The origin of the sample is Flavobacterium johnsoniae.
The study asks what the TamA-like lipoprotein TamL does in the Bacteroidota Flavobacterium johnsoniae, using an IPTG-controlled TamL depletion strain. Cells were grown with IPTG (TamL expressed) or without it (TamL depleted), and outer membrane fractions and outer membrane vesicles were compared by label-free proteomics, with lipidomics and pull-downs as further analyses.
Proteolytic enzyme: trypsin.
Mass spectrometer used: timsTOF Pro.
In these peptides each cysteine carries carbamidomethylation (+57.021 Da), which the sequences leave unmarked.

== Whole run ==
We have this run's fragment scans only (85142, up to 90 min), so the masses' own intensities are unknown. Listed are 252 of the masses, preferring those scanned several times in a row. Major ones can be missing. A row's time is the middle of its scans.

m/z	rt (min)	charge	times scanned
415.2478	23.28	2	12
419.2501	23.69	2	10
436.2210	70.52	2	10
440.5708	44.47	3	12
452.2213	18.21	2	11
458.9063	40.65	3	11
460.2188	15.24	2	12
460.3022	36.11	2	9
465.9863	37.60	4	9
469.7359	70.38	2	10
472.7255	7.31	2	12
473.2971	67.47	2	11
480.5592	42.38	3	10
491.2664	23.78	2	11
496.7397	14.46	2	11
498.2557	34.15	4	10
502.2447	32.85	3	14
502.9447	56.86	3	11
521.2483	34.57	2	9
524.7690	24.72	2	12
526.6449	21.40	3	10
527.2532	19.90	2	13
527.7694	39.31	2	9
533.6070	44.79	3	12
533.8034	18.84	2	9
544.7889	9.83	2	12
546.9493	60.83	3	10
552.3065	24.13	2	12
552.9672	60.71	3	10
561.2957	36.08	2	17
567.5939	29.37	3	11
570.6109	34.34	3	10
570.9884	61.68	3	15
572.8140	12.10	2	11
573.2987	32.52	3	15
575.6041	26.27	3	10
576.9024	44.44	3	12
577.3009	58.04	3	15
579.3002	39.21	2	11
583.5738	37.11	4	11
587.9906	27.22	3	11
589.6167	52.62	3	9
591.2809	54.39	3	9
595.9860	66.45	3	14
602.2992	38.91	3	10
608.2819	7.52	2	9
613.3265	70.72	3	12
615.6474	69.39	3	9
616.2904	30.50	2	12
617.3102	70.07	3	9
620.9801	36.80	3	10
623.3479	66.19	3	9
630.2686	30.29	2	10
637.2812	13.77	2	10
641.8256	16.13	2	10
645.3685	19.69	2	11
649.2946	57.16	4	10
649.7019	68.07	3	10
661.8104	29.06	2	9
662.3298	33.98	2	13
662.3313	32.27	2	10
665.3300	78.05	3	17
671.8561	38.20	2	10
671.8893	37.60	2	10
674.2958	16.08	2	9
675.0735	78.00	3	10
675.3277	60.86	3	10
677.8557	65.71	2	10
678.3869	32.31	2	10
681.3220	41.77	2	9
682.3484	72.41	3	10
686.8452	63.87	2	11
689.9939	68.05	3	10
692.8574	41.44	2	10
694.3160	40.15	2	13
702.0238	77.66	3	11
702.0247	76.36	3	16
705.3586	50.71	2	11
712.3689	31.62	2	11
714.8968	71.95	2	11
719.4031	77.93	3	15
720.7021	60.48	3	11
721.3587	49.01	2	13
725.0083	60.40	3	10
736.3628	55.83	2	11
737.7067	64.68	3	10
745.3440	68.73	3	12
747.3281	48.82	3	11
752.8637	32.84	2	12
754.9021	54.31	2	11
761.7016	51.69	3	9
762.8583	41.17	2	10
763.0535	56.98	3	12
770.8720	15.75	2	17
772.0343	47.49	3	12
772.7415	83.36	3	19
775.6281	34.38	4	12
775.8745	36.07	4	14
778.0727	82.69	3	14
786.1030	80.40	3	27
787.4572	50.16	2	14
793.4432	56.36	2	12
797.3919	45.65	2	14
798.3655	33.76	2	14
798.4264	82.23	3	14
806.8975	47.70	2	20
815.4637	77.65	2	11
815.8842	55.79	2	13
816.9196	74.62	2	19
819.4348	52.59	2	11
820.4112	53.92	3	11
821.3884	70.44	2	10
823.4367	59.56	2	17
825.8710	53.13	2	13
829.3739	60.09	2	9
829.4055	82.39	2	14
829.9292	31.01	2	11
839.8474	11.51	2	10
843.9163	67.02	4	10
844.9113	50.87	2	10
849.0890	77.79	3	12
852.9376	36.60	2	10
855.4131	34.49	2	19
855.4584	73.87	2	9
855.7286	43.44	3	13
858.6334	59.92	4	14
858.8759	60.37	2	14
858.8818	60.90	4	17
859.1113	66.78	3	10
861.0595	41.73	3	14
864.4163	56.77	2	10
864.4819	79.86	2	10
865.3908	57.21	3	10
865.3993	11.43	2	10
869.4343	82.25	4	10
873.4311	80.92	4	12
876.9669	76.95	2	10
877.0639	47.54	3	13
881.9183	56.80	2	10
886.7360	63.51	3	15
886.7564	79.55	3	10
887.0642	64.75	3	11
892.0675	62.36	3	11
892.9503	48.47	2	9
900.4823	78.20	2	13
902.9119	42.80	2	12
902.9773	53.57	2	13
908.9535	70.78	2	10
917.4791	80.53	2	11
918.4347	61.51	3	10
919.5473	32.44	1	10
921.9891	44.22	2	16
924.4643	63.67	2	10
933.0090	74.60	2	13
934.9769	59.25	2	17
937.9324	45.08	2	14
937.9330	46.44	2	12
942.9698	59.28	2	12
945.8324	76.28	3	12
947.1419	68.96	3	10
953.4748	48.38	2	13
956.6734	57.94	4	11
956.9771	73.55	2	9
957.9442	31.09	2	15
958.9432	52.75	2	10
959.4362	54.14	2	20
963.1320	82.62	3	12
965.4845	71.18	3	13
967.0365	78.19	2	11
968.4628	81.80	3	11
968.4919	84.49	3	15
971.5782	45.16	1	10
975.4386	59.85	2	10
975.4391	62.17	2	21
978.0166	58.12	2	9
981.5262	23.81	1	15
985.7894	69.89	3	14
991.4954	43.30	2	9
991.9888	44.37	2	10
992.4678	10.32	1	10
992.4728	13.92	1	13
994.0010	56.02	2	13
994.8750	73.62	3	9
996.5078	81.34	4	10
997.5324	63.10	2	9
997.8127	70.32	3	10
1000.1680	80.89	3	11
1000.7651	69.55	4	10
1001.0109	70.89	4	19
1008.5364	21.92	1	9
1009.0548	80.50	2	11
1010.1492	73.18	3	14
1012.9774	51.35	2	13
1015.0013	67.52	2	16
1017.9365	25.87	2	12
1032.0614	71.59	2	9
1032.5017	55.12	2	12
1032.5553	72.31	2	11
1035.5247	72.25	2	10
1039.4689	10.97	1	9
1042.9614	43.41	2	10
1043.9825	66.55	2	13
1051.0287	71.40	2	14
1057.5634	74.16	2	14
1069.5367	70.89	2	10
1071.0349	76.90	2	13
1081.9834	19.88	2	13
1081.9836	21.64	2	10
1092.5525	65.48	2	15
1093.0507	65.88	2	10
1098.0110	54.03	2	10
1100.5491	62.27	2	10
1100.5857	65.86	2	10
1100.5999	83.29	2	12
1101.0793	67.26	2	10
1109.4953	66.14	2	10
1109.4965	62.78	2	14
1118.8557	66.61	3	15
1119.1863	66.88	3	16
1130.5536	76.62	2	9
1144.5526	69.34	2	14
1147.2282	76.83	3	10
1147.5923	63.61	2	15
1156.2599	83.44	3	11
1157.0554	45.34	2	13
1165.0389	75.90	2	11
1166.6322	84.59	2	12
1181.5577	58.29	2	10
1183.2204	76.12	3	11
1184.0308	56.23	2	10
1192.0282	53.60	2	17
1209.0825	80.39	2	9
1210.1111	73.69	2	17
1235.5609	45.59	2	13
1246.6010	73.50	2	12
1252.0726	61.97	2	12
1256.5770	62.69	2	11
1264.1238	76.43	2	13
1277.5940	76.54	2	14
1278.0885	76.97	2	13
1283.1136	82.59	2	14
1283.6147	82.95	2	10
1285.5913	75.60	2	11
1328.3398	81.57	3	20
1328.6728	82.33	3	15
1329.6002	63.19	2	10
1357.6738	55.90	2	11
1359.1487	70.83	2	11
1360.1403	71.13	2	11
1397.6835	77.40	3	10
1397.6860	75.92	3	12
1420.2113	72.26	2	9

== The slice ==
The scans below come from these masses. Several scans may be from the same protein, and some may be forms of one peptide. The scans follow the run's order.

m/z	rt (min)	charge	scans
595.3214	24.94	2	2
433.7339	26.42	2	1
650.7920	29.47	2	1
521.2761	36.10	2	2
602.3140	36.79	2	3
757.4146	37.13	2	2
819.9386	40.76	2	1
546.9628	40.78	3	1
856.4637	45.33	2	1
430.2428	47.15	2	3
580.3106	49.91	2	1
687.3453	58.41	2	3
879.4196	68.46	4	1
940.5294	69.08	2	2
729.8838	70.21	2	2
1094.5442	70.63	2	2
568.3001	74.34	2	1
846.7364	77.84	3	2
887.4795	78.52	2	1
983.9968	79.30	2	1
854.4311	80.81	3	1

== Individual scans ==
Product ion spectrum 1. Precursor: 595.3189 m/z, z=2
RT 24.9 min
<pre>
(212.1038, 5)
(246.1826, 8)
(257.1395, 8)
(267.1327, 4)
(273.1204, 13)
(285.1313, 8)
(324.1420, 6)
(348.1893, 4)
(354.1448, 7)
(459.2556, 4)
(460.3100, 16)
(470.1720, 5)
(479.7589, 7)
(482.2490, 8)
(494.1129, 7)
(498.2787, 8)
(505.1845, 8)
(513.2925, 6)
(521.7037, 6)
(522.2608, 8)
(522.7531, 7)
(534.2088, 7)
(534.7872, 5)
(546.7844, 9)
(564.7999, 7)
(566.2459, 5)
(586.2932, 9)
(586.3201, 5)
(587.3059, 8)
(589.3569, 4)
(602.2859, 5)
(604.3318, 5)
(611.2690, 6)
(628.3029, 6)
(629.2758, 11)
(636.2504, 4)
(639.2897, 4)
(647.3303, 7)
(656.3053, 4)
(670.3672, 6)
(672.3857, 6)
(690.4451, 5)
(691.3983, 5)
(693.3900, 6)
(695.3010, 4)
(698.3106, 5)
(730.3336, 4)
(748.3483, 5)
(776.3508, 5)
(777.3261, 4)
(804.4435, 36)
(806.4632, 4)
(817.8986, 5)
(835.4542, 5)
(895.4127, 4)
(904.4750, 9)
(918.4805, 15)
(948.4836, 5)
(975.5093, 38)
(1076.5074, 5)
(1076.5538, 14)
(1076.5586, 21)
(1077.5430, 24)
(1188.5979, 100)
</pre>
Explained peaks: y2 +VK at 246.1826, y4 +LT at 460.3100, y5 +E at 589.3569, y7 +NT at 804.4435, y8 +N at 918.4805, y9 +G at 975.5093, y10 +T at 1076.5586, b7 at 730.3336, y6-H2O at 672.3857, precursor-H2O++ at 586.3201, internal-TGN at 273.1204
Interpretation: LTGNNTELTVK, high, 90%

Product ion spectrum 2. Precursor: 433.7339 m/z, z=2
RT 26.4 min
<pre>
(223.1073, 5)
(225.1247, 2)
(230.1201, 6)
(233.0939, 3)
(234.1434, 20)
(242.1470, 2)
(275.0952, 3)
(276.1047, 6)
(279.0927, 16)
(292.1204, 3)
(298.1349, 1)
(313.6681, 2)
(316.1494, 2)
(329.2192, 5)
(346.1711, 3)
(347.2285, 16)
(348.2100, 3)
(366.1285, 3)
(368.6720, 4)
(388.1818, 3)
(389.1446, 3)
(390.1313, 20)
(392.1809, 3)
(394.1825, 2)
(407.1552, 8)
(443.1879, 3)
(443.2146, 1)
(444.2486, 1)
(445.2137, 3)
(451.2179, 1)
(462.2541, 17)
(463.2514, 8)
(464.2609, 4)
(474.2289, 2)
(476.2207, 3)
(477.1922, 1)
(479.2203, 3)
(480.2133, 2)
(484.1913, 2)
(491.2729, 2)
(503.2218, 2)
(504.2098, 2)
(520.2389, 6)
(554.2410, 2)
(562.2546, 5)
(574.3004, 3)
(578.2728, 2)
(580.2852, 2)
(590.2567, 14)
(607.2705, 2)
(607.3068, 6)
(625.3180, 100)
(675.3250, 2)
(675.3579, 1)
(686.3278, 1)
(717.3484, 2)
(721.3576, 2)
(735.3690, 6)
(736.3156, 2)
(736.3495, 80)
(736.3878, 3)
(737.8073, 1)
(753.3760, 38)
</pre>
Explained peaks: y2 +SK at 234.1434, y3 +L at 347.2285, y4 +D at 462.2541, y5 +Y at 625.3180, y6 +Q at 753.3760, b2 +LQ at 242.1470, b4 +YD at 520.2389, y3-H2O at 329.2192, y4-H2O at 444.2486, y5-H2O at 607.3068, y6-H2O at 735.3690, y6-NH3 at 736.3495, b2-NH3 at 225.1247, b3-NH3 at 388.1818, internal-DLS at 316.1494, internal-YDL at 392.1809, internal-QYD at 407.1552
Interpretation: LQYDLSK, very high, 99%

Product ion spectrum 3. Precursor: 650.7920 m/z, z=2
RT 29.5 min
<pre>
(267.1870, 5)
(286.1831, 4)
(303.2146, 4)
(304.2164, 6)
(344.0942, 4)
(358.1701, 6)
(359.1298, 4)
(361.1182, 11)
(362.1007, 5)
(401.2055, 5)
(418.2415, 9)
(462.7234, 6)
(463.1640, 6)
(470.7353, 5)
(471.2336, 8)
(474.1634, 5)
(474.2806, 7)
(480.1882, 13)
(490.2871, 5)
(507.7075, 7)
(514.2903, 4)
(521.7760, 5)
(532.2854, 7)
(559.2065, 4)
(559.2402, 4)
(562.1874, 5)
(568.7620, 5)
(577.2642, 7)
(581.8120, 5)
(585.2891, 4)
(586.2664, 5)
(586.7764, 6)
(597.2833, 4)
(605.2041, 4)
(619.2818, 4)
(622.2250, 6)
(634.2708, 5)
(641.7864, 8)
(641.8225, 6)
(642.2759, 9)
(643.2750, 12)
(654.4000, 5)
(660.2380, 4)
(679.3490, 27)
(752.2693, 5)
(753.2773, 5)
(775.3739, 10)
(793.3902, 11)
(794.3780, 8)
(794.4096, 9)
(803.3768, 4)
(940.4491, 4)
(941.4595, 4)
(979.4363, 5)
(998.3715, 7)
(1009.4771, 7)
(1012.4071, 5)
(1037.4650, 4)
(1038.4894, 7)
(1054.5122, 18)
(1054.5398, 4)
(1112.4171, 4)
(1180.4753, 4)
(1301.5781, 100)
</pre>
Explained peaks: y2 +KR at 303.2146, y3 +D at 418.2415, y4 +N at 532.2854, y5 +F at 679.3490, y6 +N at 793.3902, y7 +F at 940.4491, y7++ at 470.7353, y8 +N at 1054.5122, b3 +MDN at 361.1182, b5 +FN at 622.2250, b8 +FND at 998.3715, y2-NH3 at 286.1831, y6-H2O at 775.3739, y8-NH3 at 1037.4650, b3-NH3 at 344.0942, b5-NH3 at 605.2041, b6-NH3 at 752.2693, precursor-H2O++ at 641.7864, precursor-NH3++ at 642.2759, internal-NDK at 358.1701, y7 iso1 at 941.4595
Interpretation: MDNFNFNDKR, very high, 99%

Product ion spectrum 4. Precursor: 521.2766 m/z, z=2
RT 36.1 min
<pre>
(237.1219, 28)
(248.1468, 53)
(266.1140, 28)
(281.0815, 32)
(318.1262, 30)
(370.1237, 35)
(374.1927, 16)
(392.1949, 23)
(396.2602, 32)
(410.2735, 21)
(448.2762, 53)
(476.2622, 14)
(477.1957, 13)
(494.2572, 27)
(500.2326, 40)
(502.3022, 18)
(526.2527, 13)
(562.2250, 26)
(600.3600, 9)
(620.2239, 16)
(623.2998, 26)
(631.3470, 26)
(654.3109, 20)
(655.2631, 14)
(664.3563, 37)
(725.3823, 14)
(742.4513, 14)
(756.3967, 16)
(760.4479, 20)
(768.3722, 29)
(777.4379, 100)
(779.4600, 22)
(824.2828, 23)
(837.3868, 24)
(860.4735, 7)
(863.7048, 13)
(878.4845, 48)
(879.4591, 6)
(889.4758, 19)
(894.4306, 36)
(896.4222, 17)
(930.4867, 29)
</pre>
Explained peaks: y4 at 448.2762, y6 +SE at 664.3563, y7 +L at 777.4379, y8 +T at 878.4845, y8-H2O at 860.4735, a2 at 237.1219
Interpretation: YTLSETSLK, very high, 99%

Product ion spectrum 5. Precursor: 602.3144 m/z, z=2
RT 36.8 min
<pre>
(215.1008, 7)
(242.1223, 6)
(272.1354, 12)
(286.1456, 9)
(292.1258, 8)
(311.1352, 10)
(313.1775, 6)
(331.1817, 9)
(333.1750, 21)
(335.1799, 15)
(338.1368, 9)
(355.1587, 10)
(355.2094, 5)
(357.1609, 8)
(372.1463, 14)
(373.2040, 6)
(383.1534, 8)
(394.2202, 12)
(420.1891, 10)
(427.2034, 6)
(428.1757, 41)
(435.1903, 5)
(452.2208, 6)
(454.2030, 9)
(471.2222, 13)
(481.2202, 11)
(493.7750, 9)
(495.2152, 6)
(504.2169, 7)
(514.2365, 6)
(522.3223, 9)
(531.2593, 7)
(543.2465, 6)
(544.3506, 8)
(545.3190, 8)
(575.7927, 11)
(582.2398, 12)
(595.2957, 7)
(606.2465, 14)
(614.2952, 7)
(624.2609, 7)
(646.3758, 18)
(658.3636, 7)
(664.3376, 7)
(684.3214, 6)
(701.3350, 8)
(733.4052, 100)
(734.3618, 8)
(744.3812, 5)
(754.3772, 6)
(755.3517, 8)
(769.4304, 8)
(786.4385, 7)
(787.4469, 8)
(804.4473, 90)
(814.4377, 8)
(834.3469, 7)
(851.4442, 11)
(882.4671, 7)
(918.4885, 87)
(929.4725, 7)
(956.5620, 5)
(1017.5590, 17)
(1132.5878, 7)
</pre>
Explained peaks: y3 +DAK at 333.1750, y5 +LV at 545.3190, y6 +T at 646.3758, y7 +S at 733.4052, y8 +A at 804.4473, y9 +N at 918.4885, y10 +V at 1017.5590, y11 +D at 1132.5878, b5 at 471.2222, y8-H2O at 786.4385, y8-NH3++ at 394.2202, b4-NH3 at 383.1534, b8-H2O at 754.3772, b8-NH3 at 755.3517, internal-DV at 215.1008
Interpretation: ADVNASTLVDAK, very high, 99%

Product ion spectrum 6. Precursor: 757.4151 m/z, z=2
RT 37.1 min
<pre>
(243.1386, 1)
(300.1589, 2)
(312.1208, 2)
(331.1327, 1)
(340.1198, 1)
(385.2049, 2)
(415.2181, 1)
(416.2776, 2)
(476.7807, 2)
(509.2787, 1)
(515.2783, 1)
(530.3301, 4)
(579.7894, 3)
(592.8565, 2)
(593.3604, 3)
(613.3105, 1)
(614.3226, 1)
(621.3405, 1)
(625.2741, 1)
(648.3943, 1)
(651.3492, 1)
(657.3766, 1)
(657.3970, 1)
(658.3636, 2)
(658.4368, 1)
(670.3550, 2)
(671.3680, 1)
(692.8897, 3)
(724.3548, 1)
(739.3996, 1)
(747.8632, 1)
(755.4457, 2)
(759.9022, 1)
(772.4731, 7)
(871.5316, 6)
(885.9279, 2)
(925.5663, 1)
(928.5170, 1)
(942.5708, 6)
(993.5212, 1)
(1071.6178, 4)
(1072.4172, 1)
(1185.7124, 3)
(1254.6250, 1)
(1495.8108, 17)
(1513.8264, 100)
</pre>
Explained peaks: y5 at 530.3301, y6 +K at 658.4368, y7 +N at 772.4731, y8 +V at 871.5316, y9 +A at 942.5708, y10 +E at 1071.6178, y11++ +L at 592.8565, y12++ +E at 657.3766, y13++ +A at 692.8897, b12 at 1254.6250, y7-NH3 at 755.4457, b3-H2O at 312.1208, b6-H2O at 625.2741, b7-H2O at 724.3548, precursor at 1513.8264
Interpretation: EAELEAVNKNGVLK, very high, 99%

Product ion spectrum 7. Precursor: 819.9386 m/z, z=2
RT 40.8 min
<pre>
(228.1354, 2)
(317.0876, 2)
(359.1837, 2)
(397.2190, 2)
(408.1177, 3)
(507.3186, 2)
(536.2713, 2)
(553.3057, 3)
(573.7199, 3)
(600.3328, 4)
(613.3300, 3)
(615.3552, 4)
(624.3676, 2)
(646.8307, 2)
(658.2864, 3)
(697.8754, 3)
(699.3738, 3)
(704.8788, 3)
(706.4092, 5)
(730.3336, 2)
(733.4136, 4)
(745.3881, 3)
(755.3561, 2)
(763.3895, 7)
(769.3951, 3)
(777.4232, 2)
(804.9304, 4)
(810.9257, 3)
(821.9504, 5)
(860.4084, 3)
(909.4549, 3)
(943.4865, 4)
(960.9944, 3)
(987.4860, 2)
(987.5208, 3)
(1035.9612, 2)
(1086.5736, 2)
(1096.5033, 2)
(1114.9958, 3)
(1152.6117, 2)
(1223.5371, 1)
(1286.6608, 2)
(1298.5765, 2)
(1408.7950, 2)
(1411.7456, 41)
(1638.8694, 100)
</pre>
Explained peaks: y6 at 615.3552, y9 +KDE at 987.5208, y10 +V at 1086.5736, y11++ +L at 600.3328, y13 +PD at 1411.7456, y14++ +N at 763.3895, b2 +IN at 228.1354, b5 +PDL at 553.3057, y13-NH3++ at 697.8754, b5-NH3 at 536.2713, precursor-H2O++ at 810.9257, precursor at 1638.8694
Interpretation: INPDLVKDENGSPIK, high, 90%

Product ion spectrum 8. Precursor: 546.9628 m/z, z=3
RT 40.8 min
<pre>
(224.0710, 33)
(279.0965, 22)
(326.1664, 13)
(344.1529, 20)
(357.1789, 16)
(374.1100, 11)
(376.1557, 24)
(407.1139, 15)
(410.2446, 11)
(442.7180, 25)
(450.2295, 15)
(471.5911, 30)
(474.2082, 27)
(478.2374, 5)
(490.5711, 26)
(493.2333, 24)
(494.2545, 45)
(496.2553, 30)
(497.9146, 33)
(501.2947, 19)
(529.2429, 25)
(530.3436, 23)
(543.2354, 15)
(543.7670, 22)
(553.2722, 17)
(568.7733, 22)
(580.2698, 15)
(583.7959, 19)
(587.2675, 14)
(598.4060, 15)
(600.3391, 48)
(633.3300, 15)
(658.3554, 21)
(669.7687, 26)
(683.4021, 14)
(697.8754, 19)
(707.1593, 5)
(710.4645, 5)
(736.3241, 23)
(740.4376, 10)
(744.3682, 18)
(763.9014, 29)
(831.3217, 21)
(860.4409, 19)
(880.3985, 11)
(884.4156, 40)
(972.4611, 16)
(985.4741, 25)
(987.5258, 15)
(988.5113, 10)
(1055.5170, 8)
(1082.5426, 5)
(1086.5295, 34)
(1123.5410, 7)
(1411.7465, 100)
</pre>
Same neutral mass as scan 7, at another charge and at about the same time. The peaks in common include that scan's y9, y11++ and y13.
Explained peaks: y5 at 501.2947, y9 at 987.5258, y9++ at 494.2545, y11++ +LV at 600.3391, y13 +PD at 1411.7465, y13-NH3++ at 697.8754
Interpretation: INPDLVKDENGSPIK, high, 90%

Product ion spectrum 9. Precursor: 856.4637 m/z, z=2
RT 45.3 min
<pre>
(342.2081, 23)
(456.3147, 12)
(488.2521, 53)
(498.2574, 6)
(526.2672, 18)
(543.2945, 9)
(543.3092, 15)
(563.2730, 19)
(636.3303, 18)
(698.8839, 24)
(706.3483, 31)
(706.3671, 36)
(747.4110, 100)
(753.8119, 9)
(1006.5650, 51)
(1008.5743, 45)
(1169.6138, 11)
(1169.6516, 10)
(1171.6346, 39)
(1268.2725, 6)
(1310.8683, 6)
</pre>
Explained peaks: y4 at 456.3147, y9 at 1006.5650, y10 +Y at 1169.6138, y12++ +QV at 698.8839, y13++ +P at 747.4110, b5 at 543.2945, b6 +Y at 706.3483, b5-NH3 at 526.2672, internal-PQVY at 488.2521
Interpretation: FAPQVYPTSQHPIVK, high, 90%

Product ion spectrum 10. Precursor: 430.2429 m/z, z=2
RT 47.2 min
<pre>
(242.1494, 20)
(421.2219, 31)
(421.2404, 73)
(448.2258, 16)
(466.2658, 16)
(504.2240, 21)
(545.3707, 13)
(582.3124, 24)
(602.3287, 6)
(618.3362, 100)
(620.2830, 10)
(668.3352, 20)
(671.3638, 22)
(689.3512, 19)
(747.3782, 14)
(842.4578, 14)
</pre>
Explained peaks: y3 +WSR at 448.2258, y5 +GI at 618.3362, b2 +QL at 242.1494, b6-NH3 at 668.3352, precursor-H2O++ at 421.2404
Interpretation: QLGIWSR, low, 50%

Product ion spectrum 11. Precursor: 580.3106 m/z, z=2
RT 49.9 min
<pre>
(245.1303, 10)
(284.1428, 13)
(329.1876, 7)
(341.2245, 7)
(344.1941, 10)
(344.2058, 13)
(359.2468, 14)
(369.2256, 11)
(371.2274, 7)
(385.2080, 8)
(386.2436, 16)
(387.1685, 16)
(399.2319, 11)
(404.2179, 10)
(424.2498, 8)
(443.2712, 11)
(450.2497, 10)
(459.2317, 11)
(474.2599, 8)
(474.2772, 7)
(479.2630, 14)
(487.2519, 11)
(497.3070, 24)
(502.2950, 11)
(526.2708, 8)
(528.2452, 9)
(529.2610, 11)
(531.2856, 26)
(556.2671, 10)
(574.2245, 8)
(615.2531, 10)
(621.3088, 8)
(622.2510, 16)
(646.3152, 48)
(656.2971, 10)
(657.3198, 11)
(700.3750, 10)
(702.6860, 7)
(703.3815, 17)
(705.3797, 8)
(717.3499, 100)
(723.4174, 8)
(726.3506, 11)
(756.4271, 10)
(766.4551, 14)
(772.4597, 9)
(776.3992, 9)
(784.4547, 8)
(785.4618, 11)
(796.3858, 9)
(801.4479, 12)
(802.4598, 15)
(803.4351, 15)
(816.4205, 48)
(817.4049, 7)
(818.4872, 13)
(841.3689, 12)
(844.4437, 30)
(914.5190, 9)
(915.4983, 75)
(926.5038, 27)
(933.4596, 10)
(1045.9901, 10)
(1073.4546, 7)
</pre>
Explained peaks: y3 +IAR at 359.2468, y4 +D at 474.2599, y5 +G at 531.2856, y6 +D at 646.3152, y7 +A at 717.3499, y8 +V at 816.4205, y9 +V at 915.4983, b2 +MI at 245.1303, b3 +V at 344.2058, b4 +V at 443.2712, internal-VVAD at 385.2080
Interpretation: MIVVADGDIAR, very high, 99%

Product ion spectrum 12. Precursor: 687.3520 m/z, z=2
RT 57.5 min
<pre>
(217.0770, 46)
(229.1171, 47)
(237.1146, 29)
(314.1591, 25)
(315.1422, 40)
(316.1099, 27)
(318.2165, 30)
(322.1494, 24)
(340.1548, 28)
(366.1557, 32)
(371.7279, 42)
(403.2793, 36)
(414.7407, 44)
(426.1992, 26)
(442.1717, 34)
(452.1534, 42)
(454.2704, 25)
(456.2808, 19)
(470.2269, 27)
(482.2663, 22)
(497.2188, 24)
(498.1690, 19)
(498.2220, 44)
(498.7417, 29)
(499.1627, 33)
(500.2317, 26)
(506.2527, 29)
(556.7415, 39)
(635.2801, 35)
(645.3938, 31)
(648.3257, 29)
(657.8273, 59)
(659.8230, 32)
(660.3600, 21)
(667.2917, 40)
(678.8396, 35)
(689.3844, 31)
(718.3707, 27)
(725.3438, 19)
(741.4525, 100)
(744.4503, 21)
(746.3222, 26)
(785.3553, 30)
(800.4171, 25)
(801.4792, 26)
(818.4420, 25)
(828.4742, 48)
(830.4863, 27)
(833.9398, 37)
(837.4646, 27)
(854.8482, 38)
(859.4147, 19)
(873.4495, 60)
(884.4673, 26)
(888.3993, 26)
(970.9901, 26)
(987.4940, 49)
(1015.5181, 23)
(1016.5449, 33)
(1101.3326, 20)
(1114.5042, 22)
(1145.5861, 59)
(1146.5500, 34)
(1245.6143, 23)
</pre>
Explained peaks: y7 at 741.4525, y8 +S at 828.4742, y8++ at 414.7407, y10 +GM at 1016.5449, y11 +E at 1145.5861, b2 +VE at 229.1171, b11 at 1114.5042, b3-H2O at 340.1548, precursor-NH3++ at 678.8396
Interpretation: VEEGMSPIEAAIK, high, 90%

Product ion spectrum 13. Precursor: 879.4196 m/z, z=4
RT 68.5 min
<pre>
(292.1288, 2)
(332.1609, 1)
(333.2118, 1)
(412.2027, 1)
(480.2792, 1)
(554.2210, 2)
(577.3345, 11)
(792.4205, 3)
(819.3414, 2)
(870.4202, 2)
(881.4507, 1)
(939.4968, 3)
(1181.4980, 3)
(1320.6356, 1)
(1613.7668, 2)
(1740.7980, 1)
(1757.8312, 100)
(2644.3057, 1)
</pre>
Explained peaks: -
Interpretation: unidentified

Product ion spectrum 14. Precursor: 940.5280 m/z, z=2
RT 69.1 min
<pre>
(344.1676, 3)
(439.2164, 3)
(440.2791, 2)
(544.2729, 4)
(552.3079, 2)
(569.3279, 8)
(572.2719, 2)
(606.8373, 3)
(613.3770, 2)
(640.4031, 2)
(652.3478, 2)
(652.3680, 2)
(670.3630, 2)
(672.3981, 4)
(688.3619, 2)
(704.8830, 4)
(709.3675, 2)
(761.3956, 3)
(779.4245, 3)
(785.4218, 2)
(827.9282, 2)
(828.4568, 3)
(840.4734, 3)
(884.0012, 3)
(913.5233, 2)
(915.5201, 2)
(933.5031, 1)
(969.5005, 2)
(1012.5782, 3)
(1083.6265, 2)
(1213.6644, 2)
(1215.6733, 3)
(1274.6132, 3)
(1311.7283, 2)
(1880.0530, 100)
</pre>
Explained peaks: y6 at 688.3619, y7 +P at 785.4218, y8 +K at 913.5233, y9 +V at 1012.5782, y10 +A at 1083.6265, y11++ +E at 606.8373, y12 +V at 1311.7283, y16++ at 884.0012, b4 at 440.2791, b5 +E at 569.3279, y6-H2O at 670.3630, b5-NH3 at 552.3079, b7-H2O at 779.4245, precursor at 1880.0530
Interpretation: LIVNEVEAVKPMAELPK, very high, 99%

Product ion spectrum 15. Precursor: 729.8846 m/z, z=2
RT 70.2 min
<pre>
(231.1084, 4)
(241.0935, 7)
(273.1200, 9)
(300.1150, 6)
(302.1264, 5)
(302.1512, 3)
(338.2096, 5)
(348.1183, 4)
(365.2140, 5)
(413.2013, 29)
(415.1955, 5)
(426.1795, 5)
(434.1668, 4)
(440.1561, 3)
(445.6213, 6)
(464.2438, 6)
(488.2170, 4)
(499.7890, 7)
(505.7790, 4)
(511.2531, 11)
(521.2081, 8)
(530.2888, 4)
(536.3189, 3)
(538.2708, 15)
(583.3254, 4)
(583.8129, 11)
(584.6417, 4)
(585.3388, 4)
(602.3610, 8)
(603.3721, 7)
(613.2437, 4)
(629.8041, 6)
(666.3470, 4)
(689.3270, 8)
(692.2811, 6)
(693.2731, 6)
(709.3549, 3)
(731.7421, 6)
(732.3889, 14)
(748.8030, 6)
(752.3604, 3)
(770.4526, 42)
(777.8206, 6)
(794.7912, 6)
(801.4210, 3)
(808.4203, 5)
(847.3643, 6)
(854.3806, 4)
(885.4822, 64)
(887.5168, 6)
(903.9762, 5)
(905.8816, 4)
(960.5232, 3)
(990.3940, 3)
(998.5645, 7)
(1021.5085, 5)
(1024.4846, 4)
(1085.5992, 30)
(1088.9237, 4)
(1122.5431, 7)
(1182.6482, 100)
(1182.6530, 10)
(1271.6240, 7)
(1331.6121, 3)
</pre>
Explained peaks: y5 at 602.3610, y7 +PA at 770.4526, y8 +D at 885.4822, y9 +I at 998.5645, y9++ at 499.7890, y10 +S at 1085.5992, y11 +P at 1182.6482, y5-NH3 at 585.3388, internal-PSID at 413.2013
Interpretation: EFPSIDPAQVSIR, very high, 99%

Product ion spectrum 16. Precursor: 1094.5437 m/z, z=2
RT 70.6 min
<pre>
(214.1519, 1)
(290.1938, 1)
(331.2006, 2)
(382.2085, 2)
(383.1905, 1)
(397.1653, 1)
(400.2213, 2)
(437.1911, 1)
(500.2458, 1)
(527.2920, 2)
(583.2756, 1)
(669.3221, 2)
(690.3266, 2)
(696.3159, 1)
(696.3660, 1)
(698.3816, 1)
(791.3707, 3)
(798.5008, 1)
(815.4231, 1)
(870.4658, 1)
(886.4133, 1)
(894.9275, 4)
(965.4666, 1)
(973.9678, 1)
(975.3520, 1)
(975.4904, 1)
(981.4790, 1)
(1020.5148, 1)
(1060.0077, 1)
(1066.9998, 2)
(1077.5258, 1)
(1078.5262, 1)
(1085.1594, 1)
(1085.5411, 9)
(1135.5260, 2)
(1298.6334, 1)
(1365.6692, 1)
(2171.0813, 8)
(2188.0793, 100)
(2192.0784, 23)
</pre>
Explained peaks: y3 +SPK at 331.2006, y6 +EET at 690.3266, y7 +T at 791.3707, y10 +NMV at 1135.5260, y16++ at 894.9275, y18++ +GT at 973.9678, b4 at 400.2213, b12 at 1298.6334, y16-NH3++ at 886.4133, y18-NH3++ at 965.4666, b4-H2O at 382.2085, b4-NH3 at 383.1905, b7-NH3 at 696.3159, a2 at 214.1519, precursor-H2O++ at 1085.5411, precursor at 2188.0793
Interpretation: QIGTPSEINLNMVTEETSPK, high, 90%

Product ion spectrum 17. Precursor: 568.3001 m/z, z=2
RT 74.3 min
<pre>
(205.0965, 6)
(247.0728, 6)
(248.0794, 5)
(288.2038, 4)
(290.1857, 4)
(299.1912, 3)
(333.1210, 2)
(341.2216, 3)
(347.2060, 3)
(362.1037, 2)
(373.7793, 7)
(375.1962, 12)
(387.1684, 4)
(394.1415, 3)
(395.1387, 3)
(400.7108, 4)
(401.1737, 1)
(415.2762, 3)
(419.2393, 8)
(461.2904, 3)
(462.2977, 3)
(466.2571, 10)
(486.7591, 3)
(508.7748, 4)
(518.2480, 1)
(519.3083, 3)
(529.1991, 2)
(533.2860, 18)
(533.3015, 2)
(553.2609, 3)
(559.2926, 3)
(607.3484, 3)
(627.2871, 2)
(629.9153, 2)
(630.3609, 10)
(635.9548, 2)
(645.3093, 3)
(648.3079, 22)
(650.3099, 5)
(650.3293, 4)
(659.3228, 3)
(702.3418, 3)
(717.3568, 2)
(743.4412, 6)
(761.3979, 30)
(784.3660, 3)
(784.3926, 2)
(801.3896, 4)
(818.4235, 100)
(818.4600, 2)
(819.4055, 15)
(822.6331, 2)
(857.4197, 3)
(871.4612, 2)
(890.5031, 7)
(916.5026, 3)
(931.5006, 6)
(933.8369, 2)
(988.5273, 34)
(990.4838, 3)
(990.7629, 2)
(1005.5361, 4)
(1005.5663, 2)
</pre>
Explained peaks: y2 +LR at 288.2038, y3 +M at 419.2393, y4 +N at 533.2860, y5 +D at 648.3079, y6 +L at 761.3979, y7 +G at 818.4235, y8 +L at 931.5006, y8++ at 466.2571, y9 +G at 988.5273, b2 +FG at 205.0965, b4 +LG at 375.1962, b7 +LDN at 717.3568, y7-NH3 at 801.3896, y7-H2O++ at 400.7108, a3 at 290.1857, a4 at 347.2060, precursor-H2O++ at 559.2926
Interpretation: FGLGLDNMLR, very high, 99%
Probably co-isolated: MDFINIDLR (2+), giving b2 at 247.0728, b3 at 394.1415, y5 at 630.3609, y6 at 743.4412, y7 at 890.5031, y8 at 1005.5361

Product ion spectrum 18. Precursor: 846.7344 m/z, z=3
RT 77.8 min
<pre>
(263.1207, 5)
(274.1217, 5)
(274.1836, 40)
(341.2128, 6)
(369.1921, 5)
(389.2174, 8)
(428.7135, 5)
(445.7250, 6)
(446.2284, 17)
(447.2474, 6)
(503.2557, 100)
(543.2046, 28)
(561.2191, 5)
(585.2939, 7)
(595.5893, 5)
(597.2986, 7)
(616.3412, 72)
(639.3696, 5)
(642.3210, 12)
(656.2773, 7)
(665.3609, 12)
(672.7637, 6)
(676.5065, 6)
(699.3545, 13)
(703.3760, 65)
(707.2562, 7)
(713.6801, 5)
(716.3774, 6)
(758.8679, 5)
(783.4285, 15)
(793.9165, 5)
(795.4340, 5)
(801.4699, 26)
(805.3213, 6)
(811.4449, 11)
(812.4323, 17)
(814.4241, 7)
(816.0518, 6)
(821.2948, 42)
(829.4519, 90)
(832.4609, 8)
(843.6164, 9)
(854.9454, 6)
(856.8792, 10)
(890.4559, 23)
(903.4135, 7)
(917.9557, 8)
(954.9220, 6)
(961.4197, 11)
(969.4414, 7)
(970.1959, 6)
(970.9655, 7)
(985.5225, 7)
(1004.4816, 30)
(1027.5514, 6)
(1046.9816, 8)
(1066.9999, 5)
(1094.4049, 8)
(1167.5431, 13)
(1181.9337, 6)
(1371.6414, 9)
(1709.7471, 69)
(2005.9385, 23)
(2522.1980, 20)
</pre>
Explained peaks: y2 +VR at 274.1836, y3 +D at 389.2174, y4 +G at 446.2284, y5 +G at 503.2557, y6 +L at 616.3412, y7 +S at 703.3760, y9 +DW at 1004.4816, y10 +Y at 1167.5431, y15 at 1709.7471, b8 at 716.3774, b9 +I at 829.4519, b11 +PT at 1027.5514, b14 +DND at 1371.6414, y16-NH3++ at 903.4135, b6-NH3 at 585.2939, b7-NH3 at 642.3210, b8-NH3 at 699.3545, b9-H2O at 811.4449, b9-NH3 at 812.4323, internal-PTDND at 543.2046
Interpretation: LGFGLNGGIPTDNDYDWSLGGDVR, high, 90%

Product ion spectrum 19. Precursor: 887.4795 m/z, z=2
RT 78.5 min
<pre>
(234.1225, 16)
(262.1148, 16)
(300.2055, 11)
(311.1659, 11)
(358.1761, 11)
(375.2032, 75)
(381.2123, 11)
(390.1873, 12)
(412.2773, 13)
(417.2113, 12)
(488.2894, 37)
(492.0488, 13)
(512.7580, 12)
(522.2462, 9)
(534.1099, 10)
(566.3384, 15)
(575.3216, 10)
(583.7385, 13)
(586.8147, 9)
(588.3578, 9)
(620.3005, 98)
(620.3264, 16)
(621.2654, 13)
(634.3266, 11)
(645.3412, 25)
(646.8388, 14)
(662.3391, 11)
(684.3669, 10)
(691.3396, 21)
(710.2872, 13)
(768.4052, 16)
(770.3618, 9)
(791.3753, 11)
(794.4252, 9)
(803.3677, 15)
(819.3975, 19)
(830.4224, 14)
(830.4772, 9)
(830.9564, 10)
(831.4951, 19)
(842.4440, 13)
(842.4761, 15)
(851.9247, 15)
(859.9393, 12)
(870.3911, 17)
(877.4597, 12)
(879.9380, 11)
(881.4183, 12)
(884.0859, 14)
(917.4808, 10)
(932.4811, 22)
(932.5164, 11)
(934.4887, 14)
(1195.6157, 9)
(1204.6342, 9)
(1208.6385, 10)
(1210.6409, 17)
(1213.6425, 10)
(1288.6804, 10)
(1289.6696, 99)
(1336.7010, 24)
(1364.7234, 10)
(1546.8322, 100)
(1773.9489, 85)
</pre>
Explained peaks: y5 at 620.3005, y6 +A at 691.3396, y7 +Q at 819.3975, y8 +I at 932.4811, y10 +YI at 1208.6385, y11 +Q at 1336.7010, y13 +PI at 1546.8322, b6 at 566.3384, b8 +YI at 842.4761, precursor at 1773.9489
Interpretation: GGLPIQYIIQAPNFDK, high, 90%

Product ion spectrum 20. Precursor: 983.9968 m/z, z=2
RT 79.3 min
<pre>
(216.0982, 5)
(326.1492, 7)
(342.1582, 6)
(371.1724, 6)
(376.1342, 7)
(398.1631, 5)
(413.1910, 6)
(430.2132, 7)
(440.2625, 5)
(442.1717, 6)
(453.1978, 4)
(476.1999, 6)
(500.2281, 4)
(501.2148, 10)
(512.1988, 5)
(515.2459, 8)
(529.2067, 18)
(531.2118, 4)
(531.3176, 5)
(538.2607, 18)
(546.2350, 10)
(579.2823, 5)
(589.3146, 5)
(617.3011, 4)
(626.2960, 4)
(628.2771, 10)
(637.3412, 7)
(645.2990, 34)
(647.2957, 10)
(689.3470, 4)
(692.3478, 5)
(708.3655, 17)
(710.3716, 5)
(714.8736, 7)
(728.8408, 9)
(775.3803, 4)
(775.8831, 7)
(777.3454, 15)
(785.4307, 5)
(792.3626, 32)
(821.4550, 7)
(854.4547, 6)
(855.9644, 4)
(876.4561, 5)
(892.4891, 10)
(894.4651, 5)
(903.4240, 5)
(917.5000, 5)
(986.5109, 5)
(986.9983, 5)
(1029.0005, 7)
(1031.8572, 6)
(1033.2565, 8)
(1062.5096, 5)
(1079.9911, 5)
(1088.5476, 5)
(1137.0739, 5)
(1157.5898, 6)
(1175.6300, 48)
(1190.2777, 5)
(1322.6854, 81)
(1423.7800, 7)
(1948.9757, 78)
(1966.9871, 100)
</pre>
Explained peaks: y4 at 538.2607, y5 +V at 637.3412, y6 +A at 708.3655, y7 +I at 821.4550, y8 +A at 892.4891, y10 +PW at 1175.6300, y11 +F at 1322.6854, y15++ at 876.4561, b2 +QS at 216.0982, b5 +QAM at 546.2350, b6 +V at 645.2990, b7 +F at 792.3626, b3-H2O at 326.1492, b4-NH3 at 398.1631, b5-NH3 at 529.2067, b6-NH3 at 628.2771, precursor at 1966.9871, internal-QAMV at 430.2132
Interpretation: QSQAMVFPWAIAVYNNK, very high, 99%

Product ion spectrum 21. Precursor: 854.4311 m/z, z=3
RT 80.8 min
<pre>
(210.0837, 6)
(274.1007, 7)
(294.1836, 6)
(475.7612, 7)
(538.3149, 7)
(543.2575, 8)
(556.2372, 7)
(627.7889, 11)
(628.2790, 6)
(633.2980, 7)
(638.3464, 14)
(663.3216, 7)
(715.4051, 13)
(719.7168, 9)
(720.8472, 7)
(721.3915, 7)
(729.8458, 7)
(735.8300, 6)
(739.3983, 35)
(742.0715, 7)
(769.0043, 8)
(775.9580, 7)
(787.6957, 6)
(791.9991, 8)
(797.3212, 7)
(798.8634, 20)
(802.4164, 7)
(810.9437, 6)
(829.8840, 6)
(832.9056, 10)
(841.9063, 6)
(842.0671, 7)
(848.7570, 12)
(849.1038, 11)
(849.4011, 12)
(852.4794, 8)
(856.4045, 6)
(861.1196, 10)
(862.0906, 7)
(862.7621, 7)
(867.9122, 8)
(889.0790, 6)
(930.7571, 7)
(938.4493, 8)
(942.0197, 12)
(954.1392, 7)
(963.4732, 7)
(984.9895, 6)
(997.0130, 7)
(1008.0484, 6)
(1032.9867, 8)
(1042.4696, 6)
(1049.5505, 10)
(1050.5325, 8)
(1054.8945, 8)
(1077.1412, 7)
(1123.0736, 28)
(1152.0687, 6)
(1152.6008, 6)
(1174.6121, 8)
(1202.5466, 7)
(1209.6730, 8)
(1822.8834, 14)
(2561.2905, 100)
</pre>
Explained peaks: y5 at 638.3464, y6 +T at 739.3983, y7 +I at 852.4794, y18++ at 1049.5505, y19++ +F at 1123.0736, b12++ at 627.7889, b15++ +VDQ at 798.8634, b17 +LI at 1822.8834, y6-H2O at 721.3915, y9-H2O++ at 538.3149, y17-H2O++ at 997.0130, precursor-NH3+++ at 848.7570, precursor at 2561.2905
Interpretation: ASGTFSEDPYKAVDQLITYTLNK, high, 90%

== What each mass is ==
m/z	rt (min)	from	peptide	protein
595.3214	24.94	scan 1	LTGNNTELTVK	Hydrophobic/amphiphilic exporter-1, HAE1 family/multidrug efflux pump (A0A1M5SLD0)
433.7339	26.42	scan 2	LQYDLSK	Outer membrane protein beta-barrel domain-containing protein (A0A1M6WKS6)
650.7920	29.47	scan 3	MDNFNFNDKR	Uridine phosphorylase (A5FG12)
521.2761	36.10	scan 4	YTLSETSLK	gldG
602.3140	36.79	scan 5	ADVNASTLVDAK	Putative auto-transporter adhesin, head GIN domain (A0A1M5HMU5)
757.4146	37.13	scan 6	EAELEAVNKNGVLK	Putative auto-transporter adhesin, head GIN domain (A0A1M5HMU5)
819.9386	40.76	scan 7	INPDLVKDENGSPIK	gldG
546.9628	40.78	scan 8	INPDLVKDENGSPIK	gldG
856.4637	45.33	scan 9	FAPQVYPTSQHPIVK	gldG
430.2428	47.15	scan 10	QLGIWSR (uncertain)	araA, if the peptide is right
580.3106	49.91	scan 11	MIVVADGDIAR	gldG
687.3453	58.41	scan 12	VEEGMSPIEAAIK	Hydrophobic/amphiphilic exporter-1, HAE1 family/multidrug efflux pump (A0A1M5SLD0)
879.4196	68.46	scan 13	unknown	-
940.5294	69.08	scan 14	LIVNEVEAVKPMAELPK	araA
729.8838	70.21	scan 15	EFPSIDPAQVSIR	Hydrophobic/amphiphilic exporter-1, HAE1 family/multidrug efflux pump (A0A1M5SLD0)
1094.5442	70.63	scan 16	QIGTPSEINLNMVTEETSPK	gldG
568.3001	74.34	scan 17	FGLGLDNMLR	Uridine phosphorylase (A5FG12)
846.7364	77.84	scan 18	LGFGLNGGIPTDNDYDWSLGGDVR	Outer membrane protein beta-barrel domain-containing protein (A0A1M6WKS6)
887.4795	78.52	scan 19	GGLPIQYIIQAPNFDK	Hydrophobic/amphiphilic exporter-1, HAE1 family/multidrug efflux pump (A0A1M5SLD0)
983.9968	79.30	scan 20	QSQAMVFPWAIAVYNNK	gldG
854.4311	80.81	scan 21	ASGTFSEDPYKAVDQLITYTLNK	Uridine phosphorylase (A5FG12)

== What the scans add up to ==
- Scans 1, 12, 15 and 19: 4 peptides of Hydrophobic/amphiphilic exporter-1, HAE1 family/multidrug efflux pump (SAMN05444388_11042, A0A1M5SLD0). These scans cover residues 36-48, 220-230, 414-426 and 661-676 of its 1032 residues.
- Scans 2 and 18: 2 peptides of Outer membrane protein beta-barrel domain-containing protein (SAMN05444388_102608, A0A1M6WKS6). These scans cover residues 35-65 of its 171 residues.
- Scans 3, 17 and 21: 3 peptides of Uridine phosphorylase (Fjoh_2837, A5FG12). These scans cover residues 133-142, 221-230 and 263-285 of its 289 residues.
- Scans 4, 7, 8, 9, 11, 16 and 20: 6 peptides of Gliding motility protein GldG (gldG, Q93LN0). These scans cover residues 41-49, 132-148, 313-327, 346-360, 394-413 and 456-466 of its 561 residues.
- Scans 5 and 6: 2 peptides of Putative auto-transporter adhesin, head GIN domain (SAMN05444388_101928, A0A1M5HMU5). These scans cover residues 55-68 and 181-192 of its 222 residues.